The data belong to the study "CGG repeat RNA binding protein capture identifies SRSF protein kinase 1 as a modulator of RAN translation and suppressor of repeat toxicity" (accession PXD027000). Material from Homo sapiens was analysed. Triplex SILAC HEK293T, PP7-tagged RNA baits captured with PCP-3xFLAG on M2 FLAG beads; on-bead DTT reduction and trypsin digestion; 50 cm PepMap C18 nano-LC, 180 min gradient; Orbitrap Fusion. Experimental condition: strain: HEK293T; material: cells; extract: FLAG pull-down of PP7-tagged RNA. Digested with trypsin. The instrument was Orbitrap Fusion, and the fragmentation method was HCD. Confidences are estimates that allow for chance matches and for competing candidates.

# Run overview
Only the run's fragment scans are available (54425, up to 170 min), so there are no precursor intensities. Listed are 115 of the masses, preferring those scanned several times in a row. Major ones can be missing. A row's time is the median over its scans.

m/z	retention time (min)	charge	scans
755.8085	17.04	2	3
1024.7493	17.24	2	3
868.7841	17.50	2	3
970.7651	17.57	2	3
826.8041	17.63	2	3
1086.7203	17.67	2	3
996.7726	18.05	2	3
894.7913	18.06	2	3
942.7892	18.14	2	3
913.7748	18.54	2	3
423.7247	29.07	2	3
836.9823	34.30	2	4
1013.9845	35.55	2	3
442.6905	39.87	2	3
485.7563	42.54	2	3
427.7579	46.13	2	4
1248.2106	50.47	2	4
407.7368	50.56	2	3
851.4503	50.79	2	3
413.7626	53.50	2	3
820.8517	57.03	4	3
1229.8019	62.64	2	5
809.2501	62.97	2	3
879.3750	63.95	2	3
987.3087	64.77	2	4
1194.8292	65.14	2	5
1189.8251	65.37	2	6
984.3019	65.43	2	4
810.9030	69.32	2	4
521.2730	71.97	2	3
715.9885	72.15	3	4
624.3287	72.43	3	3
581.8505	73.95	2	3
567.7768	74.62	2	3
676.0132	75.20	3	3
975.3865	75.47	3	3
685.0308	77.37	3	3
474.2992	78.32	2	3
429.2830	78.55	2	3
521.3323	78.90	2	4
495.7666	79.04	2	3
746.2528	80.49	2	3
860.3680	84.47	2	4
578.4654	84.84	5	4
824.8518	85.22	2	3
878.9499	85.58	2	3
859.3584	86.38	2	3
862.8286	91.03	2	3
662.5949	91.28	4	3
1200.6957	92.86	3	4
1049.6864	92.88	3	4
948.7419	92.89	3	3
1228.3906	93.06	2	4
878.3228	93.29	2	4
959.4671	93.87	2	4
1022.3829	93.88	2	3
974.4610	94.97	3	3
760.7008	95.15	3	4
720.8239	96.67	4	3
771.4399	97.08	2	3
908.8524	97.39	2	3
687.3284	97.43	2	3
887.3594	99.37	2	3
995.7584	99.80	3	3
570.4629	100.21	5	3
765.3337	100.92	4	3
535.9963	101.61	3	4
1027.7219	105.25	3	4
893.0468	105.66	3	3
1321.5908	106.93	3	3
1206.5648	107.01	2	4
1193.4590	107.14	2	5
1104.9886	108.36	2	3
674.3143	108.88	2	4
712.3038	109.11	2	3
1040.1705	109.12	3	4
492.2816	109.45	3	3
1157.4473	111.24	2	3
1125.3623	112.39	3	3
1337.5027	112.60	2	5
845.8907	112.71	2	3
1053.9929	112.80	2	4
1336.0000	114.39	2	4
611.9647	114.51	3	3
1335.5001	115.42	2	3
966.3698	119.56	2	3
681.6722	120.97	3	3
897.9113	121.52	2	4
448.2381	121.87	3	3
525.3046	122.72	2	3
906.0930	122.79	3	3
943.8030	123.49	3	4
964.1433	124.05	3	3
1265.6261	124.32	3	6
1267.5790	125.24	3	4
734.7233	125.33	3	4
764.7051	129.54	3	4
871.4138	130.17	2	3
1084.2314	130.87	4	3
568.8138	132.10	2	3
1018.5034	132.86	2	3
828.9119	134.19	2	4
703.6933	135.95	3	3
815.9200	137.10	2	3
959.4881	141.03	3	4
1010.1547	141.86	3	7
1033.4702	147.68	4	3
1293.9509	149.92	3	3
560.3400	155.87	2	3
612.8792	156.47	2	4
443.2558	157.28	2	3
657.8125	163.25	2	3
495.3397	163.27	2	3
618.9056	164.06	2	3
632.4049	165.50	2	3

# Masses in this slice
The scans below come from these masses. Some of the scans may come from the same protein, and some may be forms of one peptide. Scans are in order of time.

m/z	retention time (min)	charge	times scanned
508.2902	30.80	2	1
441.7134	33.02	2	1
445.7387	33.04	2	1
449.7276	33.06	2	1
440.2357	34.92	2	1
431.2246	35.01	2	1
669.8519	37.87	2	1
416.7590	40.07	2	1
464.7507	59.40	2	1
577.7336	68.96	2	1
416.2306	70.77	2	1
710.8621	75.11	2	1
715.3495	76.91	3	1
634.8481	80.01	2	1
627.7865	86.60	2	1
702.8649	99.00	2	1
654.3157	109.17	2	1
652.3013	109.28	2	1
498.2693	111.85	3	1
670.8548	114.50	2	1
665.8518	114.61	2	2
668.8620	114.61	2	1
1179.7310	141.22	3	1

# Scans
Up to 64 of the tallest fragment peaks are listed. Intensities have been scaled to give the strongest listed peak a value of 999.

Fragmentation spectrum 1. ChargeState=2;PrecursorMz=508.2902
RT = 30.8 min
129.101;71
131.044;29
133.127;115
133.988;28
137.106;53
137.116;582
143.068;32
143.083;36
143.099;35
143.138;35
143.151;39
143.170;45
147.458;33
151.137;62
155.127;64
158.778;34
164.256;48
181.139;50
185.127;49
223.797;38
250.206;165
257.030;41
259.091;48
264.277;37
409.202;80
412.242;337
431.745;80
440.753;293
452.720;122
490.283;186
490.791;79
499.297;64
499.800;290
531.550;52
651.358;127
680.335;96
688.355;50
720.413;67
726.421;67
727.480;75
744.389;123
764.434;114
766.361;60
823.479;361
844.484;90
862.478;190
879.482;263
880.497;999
Best match: K(+8.01)DISENK(+8.01)R(+10.01)
ID confidence: 65%
What each peak is:
185.127  y1
651.358  y5
764.434  y6
879.482  y7

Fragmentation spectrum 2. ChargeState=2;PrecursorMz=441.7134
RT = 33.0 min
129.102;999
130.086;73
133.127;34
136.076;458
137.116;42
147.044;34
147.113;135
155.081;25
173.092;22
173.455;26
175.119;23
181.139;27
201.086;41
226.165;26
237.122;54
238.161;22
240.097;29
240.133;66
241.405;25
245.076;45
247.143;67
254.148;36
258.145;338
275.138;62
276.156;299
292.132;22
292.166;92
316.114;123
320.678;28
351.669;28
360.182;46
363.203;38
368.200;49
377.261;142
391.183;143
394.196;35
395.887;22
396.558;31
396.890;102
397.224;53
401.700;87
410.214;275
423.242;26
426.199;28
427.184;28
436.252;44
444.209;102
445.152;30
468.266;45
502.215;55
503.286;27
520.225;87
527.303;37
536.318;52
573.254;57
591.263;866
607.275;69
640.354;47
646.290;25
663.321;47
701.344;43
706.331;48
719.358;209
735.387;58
Best match: YKAEDEK
ID confidence: 99%
What each peak is:
129.102  y1-H2O
130.086  y1-NH3
136.076  immonium Y
147.113  y1
173.092  int(AE-CO)
201.086  int(AE)
245.076  int(ED)
258.145  y2-H2O
275.138  b2-NH3
276.156  y2
292.166  b2
316.114  int(AED)
351.669  y6-NH3 2+
360.182  y6 2+
363.203  b3
391.183  y3
444.209  int(KAED)
502.215  y4-H2O
520.225  y4
573.254  y5-H2O
591.263  y5
607.275  b5
701.344  y6-H2O
719.358  y6

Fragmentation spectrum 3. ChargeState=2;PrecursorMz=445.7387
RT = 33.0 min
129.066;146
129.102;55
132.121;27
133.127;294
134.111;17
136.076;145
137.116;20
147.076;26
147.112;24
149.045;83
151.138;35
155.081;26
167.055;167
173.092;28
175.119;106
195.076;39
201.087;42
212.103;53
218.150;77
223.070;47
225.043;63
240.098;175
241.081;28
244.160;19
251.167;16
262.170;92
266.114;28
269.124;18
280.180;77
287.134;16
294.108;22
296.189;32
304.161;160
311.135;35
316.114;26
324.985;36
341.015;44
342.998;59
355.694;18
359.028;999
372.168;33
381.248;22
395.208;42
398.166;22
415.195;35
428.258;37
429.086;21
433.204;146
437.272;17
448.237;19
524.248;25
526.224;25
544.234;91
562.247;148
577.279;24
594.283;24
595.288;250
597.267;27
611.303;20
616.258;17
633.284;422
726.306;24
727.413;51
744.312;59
Best match: YK(+4.03)AEDEK(+4.03)
ID confidence: 99%
What each peak is:
133.127  y1-H2O
134.111  y1-NH3
136.076  immonium Y
151.138  y1
262.170  y2-H2O
280.180  y2
296.189  b2
355.694  y6-NH3 2+
395.208  y3
524.248  y4
577.279  y5-H2O
595.288  y5
611.303  b5
727.413  y6

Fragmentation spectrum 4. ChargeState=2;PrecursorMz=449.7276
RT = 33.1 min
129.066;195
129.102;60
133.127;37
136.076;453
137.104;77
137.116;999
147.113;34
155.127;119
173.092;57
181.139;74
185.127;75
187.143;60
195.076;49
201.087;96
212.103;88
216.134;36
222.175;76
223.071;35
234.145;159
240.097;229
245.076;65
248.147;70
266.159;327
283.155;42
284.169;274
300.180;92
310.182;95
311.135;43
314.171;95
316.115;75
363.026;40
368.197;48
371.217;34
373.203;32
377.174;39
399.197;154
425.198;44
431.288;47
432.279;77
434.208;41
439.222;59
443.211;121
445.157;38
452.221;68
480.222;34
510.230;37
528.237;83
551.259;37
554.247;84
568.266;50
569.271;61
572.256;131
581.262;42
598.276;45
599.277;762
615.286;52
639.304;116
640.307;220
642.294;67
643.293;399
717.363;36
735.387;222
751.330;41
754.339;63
Best match: YK(+8.01)AEDEK(+8.01)
ID confidence: 99%
What each peak is:
136.076  immonium Y
137.116  y1-H2O
155.127  y1
266.159  y2-H2O
283.155  b2-NH3
284.169  y2
300.180  b2
316.115  int(AED)
368.197  y6 2+
371.217  b3
399.197  y3
445.157  int(AEDE)
452.221  int(K(+8.01)AED)
510.230  y4-H2O
528.237  y4
581.262  y5-H2O
599.277  y5
615.286  b5
735.387  y6

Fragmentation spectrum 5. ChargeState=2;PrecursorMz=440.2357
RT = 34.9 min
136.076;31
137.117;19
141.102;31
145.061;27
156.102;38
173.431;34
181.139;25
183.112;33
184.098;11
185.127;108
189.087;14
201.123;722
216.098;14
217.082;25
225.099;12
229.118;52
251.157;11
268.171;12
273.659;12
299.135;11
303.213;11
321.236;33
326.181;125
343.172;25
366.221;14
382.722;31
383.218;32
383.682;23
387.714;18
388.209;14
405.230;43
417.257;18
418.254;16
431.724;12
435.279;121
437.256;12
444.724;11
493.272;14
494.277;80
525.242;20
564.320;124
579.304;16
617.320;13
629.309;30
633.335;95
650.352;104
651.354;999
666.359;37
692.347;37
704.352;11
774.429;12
Best match: DISENK(+8.01)R(+10.01)
ID confidence: 99%
What each peak is:
185.127  y1
189.087  int(SE-CO)
201.123  a2
217.082  int(SE)
229.118  b2
273.659  y4-H2O 2+
321.236  y2
326.181  y5 2+
382.722  y6 2+
418.254  y3-NH3
431.724  precursor-NH3 2+
435.279  y3
564.320  y4
651.354  y5

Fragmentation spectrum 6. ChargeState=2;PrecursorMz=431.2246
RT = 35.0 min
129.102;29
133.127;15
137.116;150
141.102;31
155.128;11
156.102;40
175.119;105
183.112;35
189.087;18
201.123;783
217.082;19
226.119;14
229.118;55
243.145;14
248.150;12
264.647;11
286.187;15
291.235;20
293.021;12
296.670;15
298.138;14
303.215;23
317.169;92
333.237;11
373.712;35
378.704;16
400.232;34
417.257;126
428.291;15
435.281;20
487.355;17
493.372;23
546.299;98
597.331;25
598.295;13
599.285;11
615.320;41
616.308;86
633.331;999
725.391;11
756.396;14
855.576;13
Compared with scan 5, this peptide measures about 18.02 Da lighter. The peaks in common include that scan's b2. Shifted by that mass, divided by the ion's charge: scan 5's y2 to 303.215, y3 to 417.257, y4 to 546.299, y5 to 633.331, y5 2+ to 317.169.
Best match: DISENKR
ID confidence: 99%
What each peak is:
175.119  y1
189.087  int(SE-CO)
201.123  a2
217.082  int(SE)
229.118  b2
243.145  int(NK)
264.647  y4-H2O 2+
286.187  y2-NH3
298.138  b3-H2O
303.215  y2
317.169  y5 2+
373.712  y6 2+
400.232  y3-NH3
417.257  y3
546.299  y4
615.320  y5-H2O
616.308  y5-NH3
633.331  y5

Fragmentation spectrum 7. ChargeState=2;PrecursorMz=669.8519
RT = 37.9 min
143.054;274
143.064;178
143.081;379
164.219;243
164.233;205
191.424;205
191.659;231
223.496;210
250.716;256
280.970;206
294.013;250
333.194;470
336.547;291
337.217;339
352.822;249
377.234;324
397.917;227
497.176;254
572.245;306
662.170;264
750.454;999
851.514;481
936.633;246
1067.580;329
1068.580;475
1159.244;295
Best match: AAESETPGK(+4.03)SPEK(+4.03)
ID confidence: 80%
What each peak is:
143.081  b2
377.234  y3
750.454  y7
851.514  y8
1067.580  y10

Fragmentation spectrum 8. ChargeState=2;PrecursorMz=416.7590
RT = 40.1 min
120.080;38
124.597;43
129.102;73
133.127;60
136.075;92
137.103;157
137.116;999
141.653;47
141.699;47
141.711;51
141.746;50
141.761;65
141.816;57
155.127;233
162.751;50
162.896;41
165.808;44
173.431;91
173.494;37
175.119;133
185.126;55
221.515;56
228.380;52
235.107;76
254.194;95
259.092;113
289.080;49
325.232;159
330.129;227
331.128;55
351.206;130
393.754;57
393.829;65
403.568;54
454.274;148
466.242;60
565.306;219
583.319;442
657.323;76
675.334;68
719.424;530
Best match: IK(+8.01)EEAVK(+8.01)
ID confidence: 99%
What each peak is:
137.116  y1-H2O
155.127  y1
254.194  y2
325.232  y3
330.129  int(EEA)
454.274  y4
565.306  y5-H2O
583.319  y5
719.424  y6

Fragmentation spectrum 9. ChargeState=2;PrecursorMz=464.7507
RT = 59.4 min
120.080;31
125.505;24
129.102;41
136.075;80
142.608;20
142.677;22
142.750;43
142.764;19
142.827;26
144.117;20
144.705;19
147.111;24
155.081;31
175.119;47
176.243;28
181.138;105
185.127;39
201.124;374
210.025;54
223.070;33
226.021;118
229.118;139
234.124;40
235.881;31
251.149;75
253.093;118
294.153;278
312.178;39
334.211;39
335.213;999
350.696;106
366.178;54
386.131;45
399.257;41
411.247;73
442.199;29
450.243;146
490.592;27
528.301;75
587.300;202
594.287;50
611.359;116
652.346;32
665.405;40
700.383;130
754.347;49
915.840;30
Best match: DIIHDPGR(+6.02)
ID confidence: 99%
What each peak is:
155.081  int(PG)
181.138  y1
201.124  a2
229.118  b2
251.149  int(IH)
253.093  int(HD)
294.153  y5 2+
335.213  y3
350.696  y6 2+
366.178  int(IHD)
450.243  y4
587.300  y5
594.287  b5
700.383  y6

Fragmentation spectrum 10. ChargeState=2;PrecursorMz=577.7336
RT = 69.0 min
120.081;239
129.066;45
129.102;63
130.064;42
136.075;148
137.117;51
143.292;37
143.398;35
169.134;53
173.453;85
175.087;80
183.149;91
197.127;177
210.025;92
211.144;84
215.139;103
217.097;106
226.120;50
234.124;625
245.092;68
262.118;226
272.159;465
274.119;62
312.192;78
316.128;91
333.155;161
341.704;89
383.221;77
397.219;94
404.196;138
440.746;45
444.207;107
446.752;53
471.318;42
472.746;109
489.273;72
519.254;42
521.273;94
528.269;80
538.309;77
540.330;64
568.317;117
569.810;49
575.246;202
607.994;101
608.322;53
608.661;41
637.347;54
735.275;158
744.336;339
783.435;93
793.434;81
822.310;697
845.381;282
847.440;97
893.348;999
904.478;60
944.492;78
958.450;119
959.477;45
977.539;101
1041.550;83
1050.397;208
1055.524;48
Best match: NFASC(+57.02)MGDSR(+10.01)
ID confidence: 99%
What each peak is:
120.081  immonium F
234.124  a2
245.092  b2-NH3
262.118  b2
272.159  y2
316.128  b3-NH3
333.155  b3
444.207  y4
575.246  y5
735.275  y6
822.310  y7
893.348  y8

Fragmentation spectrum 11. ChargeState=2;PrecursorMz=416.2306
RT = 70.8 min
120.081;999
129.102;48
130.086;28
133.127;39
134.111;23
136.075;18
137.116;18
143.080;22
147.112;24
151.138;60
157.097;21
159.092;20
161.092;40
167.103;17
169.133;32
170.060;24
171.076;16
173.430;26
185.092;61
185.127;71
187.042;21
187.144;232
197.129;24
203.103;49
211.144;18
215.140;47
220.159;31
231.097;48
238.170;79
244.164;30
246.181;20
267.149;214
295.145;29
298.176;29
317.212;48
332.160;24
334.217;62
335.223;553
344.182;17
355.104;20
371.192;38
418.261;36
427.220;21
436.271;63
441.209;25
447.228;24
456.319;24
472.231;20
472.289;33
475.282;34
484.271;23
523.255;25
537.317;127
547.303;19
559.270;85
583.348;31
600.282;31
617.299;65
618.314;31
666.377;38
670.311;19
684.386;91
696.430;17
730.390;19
Best match: FFTTPSK(+4.03)
ID confidence: 99%
What each peak is:
120.081  immonium F
133.127  y1-H2O
134.111  y1-NH3
151.138  y1
157.097  int(PS-CO)
185.092  int(PS)
203.103  int(TT)
220.159  y2-H2O
238.170  y2
267.149  a2
295.145  b2
317.212  y3-H2O
335.223  y3
418.261  y4-H2O
436.271  y4
537.317  y5
666.377  y6-H2O
684.386  y6

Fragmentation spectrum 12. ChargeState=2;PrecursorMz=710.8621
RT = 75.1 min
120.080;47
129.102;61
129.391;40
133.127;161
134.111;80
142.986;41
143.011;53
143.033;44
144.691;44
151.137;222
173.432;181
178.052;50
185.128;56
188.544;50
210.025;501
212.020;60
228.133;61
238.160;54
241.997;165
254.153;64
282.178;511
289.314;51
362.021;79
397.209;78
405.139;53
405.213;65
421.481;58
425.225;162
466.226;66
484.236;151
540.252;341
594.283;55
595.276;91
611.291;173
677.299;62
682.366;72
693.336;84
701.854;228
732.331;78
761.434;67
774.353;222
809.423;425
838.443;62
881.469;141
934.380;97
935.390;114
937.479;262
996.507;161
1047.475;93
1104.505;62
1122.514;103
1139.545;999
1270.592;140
Best match: R(+6.02)FDDAVVQSDMK(+4.03)
ID confidence: 99%
What each peak is:
120.080  immonium F
133.127  y1-H2O
134.111  y1-NH3
151.137  y1
228.133  int(VQ)
282.178  y2
397.209  y3
405.213  b7 2+
425.225  b3
466.226  y4-H2O
484.236  y4
540.252  b4
594.283  y5-H2O
595.276  y5-NH3
611.291  b5
693.336  b6-NH3
701.854  precursor-H2O 2+
809.423  b7
881.469  y8
937.479  b8
996.507  y9
1122.514  b10-NH3
1139.545  b10
1270.592  b11

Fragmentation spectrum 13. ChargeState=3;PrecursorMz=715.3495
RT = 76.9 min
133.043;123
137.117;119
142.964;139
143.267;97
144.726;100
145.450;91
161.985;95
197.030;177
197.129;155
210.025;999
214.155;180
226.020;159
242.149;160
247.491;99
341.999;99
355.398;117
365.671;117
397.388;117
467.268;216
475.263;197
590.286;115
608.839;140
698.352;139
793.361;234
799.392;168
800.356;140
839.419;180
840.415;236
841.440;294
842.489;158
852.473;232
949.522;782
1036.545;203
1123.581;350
Best match: QISSSSTGC(+57.02)LSSPNATVQSPK(+8.01)
ID confidence: 90%
What each peak is:
133.043  immonium C(cam)
137.117  y1-H2O
214.155  a2
242.149  b2
467.268  y4
475.263  y9 2+
590.286  b6
852.473  y8
949.522  y9
1036.545  y10
1123.581  y11

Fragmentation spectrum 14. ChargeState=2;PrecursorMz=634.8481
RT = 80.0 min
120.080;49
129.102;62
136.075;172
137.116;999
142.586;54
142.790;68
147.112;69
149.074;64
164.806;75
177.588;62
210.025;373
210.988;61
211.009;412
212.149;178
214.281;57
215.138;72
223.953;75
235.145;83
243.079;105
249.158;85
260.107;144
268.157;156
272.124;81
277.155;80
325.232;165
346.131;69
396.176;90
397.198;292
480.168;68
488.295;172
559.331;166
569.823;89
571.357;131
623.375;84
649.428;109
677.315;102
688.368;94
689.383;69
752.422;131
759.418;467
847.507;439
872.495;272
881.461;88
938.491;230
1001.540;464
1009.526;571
Best match: MK(+8.01)EIAEAYLGK(+8.01)
ID confidence: 99%
What each peak is:
136.075  immonium Y
137.116  y1-H2O
212.149  y2
268.157  b2
272.124  int(AEA)
325.232  y3
397.198  b3
488.295  y4
559.331  y5
688.368  y6
759.418  y7
872.495  y8
1001.540  y9

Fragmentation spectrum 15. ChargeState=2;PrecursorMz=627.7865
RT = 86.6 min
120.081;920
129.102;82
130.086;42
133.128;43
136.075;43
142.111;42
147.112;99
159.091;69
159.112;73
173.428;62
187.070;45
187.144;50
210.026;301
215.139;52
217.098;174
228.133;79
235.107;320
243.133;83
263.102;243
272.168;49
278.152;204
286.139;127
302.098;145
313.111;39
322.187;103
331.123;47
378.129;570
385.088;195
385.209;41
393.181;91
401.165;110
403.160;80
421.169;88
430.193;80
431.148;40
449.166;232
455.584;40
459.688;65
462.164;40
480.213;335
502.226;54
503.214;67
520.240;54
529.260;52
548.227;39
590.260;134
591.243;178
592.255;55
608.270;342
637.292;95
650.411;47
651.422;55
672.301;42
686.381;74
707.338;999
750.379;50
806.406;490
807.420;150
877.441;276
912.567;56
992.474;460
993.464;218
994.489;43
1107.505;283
Best match: FDDAVVQSDMK
ID confidence: 99%
What each peak is:
120.081  immonium F
129.102  y1-H2O
130.086  y1-NH3
147.112  y1
187.070  int(DA)
228.133  int(VQ)
235.107  a2
263.102  b2
278.152  y2
286.139  int(DAV)
302.098  int(DDA)
331.123  int(QSD)
378.129  b3
385.209  int(DAVV)
393.181  y3
401.165  int(DDAV)
421.169  a4
430.193  int(VQSD)
431.148  b4-H2O
449.166  b4
462.164  int(QSDM)
480.213  y4
520.240  a5
548.227  b5
590.260  y5-H2O
591.243  y5-NH3
608.270  y5
707.338  y6
806.406  y7
877.441  y8
992.474  y9
1107.505  y10

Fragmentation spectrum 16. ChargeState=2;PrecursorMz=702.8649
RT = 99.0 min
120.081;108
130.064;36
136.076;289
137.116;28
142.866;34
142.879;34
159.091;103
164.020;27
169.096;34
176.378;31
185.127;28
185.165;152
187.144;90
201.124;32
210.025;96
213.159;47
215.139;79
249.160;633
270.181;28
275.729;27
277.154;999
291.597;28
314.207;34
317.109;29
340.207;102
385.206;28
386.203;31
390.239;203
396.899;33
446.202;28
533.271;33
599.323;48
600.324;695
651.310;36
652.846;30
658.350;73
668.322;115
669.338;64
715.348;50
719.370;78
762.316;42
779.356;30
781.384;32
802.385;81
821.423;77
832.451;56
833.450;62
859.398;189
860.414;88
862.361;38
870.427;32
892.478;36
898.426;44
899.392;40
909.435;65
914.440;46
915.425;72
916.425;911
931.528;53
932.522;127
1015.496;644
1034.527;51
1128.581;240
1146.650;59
Best match: LYIVGGSDPYGQK(+8.01)
ID confidence: 99%
What each peak is:
136.076  immonium Y
137.116  y1-H2O
185.165  int(IV-CO)
213.159  int(IV)
249.160  a2
270.181  int(IVG)
277.154  b2
317.109  int(GGSD)
340.207  y3
390.239  b3
446.202  int(PYGQ)
600.324  y5
715.348  y6
802.385  y7
859.398  y8
899.392  y9-NH3
916.425  y9
1015.496  y10
1128.581  y11

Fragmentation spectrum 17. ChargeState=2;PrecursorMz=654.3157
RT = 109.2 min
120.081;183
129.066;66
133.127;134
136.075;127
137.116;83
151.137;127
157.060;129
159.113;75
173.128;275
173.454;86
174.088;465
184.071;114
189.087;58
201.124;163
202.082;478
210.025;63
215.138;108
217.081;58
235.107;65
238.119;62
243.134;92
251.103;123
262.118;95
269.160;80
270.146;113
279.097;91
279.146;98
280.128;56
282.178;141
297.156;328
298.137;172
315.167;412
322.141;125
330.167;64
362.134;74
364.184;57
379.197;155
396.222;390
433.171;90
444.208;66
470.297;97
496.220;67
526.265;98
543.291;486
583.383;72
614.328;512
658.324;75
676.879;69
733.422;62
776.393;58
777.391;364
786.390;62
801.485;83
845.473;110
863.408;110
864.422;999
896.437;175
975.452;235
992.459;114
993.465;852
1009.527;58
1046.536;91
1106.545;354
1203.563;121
Best match: NSLESYAFNMK(+4.03)
ID confidence: 99%
What each peak is:
120.081  immonium F
133.127  y1-H2O
136.075  immonium Y
151.137  y1
173.128  int(SL-CO)
174.088  a2
184.071  b2-H2O
189.087  int(ES-CO)
201.124  int(SL)
202.082  b2
215.138  int(LE-CO)
217.081  int(ES)
235.107  int(YA)
243.134  int(LE)
251.103  int(SY)
262.118  int(FN)
282.178  y2
297.156  b3-H2O
298.137  b3-NH3
315.167  b3
322.141  int(SYA)
330.167  int(SLE)
379.197  y3-NH3
396.222  y3
444.208  b4
496.220  int(YAFN)
526.265  y4-NH3
543.291  y4
614.328  y5
777.391  y6
864.422  y7
975.452  y8-H2O
993.465  y8
1106.545  y9

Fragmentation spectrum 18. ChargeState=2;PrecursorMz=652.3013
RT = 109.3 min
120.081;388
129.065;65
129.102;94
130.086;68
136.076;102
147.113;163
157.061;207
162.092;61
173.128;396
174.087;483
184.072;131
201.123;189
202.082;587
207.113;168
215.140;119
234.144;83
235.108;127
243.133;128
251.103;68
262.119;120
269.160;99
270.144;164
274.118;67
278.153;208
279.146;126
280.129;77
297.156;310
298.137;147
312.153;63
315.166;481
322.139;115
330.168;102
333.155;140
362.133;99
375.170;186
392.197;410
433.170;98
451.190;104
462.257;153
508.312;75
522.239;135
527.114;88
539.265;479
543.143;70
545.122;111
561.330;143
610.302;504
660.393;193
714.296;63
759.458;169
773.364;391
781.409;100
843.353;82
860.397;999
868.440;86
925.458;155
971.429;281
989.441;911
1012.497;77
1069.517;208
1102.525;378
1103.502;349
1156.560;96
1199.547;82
Compared with scan 17, the neutral mass is about 4.03 Da lighter. Shared peaks include scan 17's b2 and b3. Moved by the same mass: scan 17's y1 to 147.113, y2 to 278.153, y3 to 392.197, y4 to 539.265, y5 to 610.302.
Best match: NSLESYAFNMK
ID confidence: 99%
What each peak is:
120.081  immonium F
129.102  y1-H2O
130.086  y1-NH3
136.076  immonium Y
147.113  y1
173.128  int(SL-CO)
174.087  a2
184.072  b2-H2O
201.123  int(SL)
202.082  b2
207.113  int(YA-CO)
215.140  int(LE-CO)
235.108  int(YA)
243.133  int(LE)
251.103  int(SY)
262.119  int(FN)
278.153  y2
297.156  b3-H2O
298.137  b3-NH3
312.153  int(SLE-H2O)
315.166  b3
322.139  int(SYA)
330.168  int(SLE)
333.155  int(AFN)
375.170  y3-NH3
392.197  y3
522.239  y4-NH3
539.265  y4
610.302  y5
773.364  y6
860.397  y7
971.429  y8-H2O
989.441  y8
1102.525  y9

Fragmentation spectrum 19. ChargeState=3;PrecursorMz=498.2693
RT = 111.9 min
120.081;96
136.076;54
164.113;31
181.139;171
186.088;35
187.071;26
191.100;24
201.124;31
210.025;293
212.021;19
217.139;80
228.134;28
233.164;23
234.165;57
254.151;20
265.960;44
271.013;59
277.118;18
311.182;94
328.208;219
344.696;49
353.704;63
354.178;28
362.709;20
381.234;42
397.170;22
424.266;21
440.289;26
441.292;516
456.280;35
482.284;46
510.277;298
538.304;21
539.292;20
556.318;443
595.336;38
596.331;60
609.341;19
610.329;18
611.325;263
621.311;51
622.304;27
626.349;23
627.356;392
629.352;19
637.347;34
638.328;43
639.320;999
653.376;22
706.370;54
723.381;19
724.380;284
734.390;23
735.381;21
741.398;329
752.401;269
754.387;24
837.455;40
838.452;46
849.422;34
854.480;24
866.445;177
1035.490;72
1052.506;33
Best match: AR(+6.02)FEELNADLFR(+6.02)
ID confidence: 99%
What each peak is:
120.081  immonium F
164.113  y1-NH3
181.139  y1
186.088  int(NA)
187.071  int(AD)
217.139  b2-NH3
228.134  int(LN)
234.165  b2
277.118  int(FE)
311.182  y2-NH3
328.208  y2
381.234  b3
424.266  y3-NH3
441.292  y3
482.284  a4
510.277  b4
538.304  y4-H2O
539.292  y4-NH3
556.318  y4
609.341  y5-H2O
610.329  y5-NH3
611.325  a5
621.311  b5-H2O
627.356  y5
639.320  b5
723.381  y6-H2O
734.390  b6-H2O
735.381  b6-NH3
741.398  y6
752.401  b6
837.455  y7-NH3
838.452  a7
849.422  b7-NH3
854.480  y7
866.445  b7
1035.490  b9-NH3
1052.506  b9

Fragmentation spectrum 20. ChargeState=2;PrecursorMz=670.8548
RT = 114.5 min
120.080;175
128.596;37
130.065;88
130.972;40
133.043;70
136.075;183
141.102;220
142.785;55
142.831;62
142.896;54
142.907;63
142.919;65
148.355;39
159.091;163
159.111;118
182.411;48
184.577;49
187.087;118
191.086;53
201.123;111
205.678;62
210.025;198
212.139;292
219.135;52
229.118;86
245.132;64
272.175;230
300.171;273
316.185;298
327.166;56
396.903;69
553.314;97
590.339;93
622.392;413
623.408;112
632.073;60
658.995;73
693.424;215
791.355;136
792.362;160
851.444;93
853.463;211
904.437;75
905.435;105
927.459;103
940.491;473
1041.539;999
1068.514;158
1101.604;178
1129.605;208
Best match: LWTSC(+57.02)APLNIR(+10.01)
ID confidence: 99%
What each peak is:
133.043  immonium C(cam)
159.091  immonium W
272.175  a2
300.171  b2
622.392  y5
693.424  y6
853.463  y7
940.491  y8
1041.539  y9

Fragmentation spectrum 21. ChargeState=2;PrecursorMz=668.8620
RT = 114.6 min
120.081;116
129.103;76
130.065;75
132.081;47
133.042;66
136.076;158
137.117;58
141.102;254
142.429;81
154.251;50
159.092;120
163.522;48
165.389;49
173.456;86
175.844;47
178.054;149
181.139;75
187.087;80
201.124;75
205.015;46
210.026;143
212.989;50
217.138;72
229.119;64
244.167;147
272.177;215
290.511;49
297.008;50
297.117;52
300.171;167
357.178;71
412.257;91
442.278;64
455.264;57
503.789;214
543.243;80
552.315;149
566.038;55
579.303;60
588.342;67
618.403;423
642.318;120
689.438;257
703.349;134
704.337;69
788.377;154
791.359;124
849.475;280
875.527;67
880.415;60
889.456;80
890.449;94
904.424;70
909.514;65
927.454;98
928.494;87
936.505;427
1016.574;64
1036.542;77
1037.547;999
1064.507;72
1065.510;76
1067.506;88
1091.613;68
Compared with scan 20, the neutral mass is about 3.99 Da lighter. Recurring here: that scan's b2. Shifted by that mass: that scan's y5 to 618.403, y6 to 689.438, y7 to 849.475, y8 to 936.505, y9 to 1037.547.
Best match: LWTSC(+57.02)APLNIR(+6.02)
ID confidence: 99%
What each peak is:
133.042  immonium C(cam)
159.092  immonium W
181.139  y1
272.177  a2
300.171  b2
618.403  y5
689.438  y6
849.475  y7
936.505  y8
1037.547  y9

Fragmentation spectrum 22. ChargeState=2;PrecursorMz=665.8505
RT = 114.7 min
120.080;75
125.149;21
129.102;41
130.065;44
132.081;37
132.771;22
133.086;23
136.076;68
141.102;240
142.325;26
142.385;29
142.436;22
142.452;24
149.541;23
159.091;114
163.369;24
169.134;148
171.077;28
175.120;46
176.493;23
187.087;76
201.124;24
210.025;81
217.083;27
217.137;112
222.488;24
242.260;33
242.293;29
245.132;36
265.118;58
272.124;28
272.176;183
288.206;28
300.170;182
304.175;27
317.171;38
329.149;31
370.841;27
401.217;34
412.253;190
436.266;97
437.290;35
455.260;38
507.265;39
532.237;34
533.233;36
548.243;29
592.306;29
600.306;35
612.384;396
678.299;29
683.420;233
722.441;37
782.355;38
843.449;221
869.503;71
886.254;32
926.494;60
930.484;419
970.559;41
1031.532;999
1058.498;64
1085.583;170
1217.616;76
Against scan 21, the neutral mass is about 6.02 Da lighter. The peaks in common include that scan's b2. Moved by the same mass: that scan's y1 to 175.120, y5 to 612.384, y6 to 683.420, y7 to 843.449, y8 to 930.484.
Best match: LWTSC(+57.02)APLNIR
ID confidence: 99%
What each peak is:
159.091  immonium W
175.120  y1
272.176  a2
288.206  y2
300.170  b2
401.217  b3
507.265  y9-H2O 2+
600.306  y10-H2O 2+
612.384  y5
683.420  y6
843.449  y7
930.484  y8
1031.532  y9
1217.616  y10

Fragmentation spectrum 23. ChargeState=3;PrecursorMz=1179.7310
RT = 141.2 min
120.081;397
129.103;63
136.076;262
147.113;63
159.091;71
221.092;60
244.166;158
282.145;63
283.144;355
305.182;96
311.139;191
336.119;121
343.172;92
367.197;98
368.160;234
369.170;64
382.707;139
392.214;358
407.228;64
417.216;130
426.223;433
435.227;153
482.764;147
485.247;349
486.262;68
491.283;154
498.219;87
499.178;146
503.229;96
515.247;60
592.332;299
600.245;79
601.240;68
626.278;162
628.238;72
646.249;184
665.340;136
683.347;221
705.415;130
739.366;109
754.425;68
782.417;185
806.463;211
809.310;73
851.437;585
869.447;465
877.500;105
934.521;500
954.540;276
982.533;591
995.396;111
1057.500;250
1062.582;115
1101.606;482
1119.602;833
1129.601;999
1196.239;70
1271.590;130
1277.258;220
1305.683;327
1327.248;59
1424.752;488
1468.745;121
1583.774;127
Best match: unassigned

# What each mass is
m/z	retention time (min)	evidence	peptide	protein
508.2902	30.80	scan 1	K(+8.01)DISENK(+8.01)R(+10.01) (uncertain)	HSPA8, if the peptide is right
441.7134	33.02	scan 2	YKAEDEK	HSPA8
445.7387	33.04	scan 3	YK(+4.03)AEDEK(+4.03)	HSPA8
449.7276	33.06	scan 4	YK(+8.01)AEDEK(+8.01)	HSPA8
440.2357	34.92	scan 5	DISENK(+8.01)R(+10.01)	HSPA8 (or a close relative)
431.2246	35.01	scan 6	DISENKR	HSPA8 (or a close relative)
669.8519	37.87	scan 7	AAESETPGK(+4.03)SPEK(+4.03) (uncertain)	RSL1D1, if the peptide is right
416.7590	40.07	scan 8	IK(+8.01)EEAVK(+8.01)	RSL1D1
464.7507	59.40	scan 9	DIIHDPGR(+6.02)	RPL8
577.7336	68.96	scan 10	NFASC(+57.02)MGDSR(+10.01)	IVNS1ABP
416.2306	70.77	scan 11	FFTTPSK(+4.03)	RSL1D1
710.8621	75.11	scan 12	R(+6.02)FDDAVVQSDMK(+4.03)	HSPA8
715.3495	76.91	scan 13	QISSSSTGC(+57.02)LSSPNATVQSPK(+8.01)	IVNS1ABP
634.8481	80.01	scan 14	MK(+8.01)EIAEAYLGK(+8.01)	HSPA8
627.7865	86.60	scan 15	FDDAVVQSDMK	HSPA8
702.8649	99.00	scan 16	LYIVGGSDPYGQK(+8.01)	IVNS1ABP
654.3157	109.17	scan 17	NSLESYAFNMK(+4.03)	HSPA8
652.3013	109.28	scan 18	NSLESYAFNMK	HSPA8
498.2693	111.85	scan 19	AR(+6.02)FEELNADLFR(+6.02)	HSPA8 (or a close relative)
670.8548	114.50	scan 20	LWTSC(+57.02)APLNIR(+10.01)	IVNS1ABP
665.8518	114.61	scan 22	LWTSC(+57.02)APLNIR	IVNS1ABP
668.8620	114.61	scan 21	LWTSC(+57.02)APLNIR(+6.02)	IVNS1ABP
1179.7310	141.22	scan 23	no label	-

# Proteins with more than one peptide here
- Scans 2, 3, 4, 5, 6, 12, 14, 15, 17, 18 and 19: 7 peptides of Heat shock cognate 71 kDa protein (HSPA8, P11142). These scans cover residues 77-88, 127-137, 252-258, 300-311, 525-531 and 540-550 of its 646 residues. 2 of the peptides could also come from a close relative. Scan 1 may belong here too.
- Scans 8 and 11: 2 peptides of Ribosomal L1 domain-containing protein 1 (RSL1D1, O76021). These scans cover residues 434-440 and 462-468 of its 490 residues. Scan 7 may belong here too.
- Scans 10, 13, 16, 20, 21 and 22: 4 peptides of Influenza virus NS1A-binding protein (IVNS1ABP, Q9Y6Y0). These scans cover residues 139-148, 266-286, 465-477 and 491-501 of its 642 residues.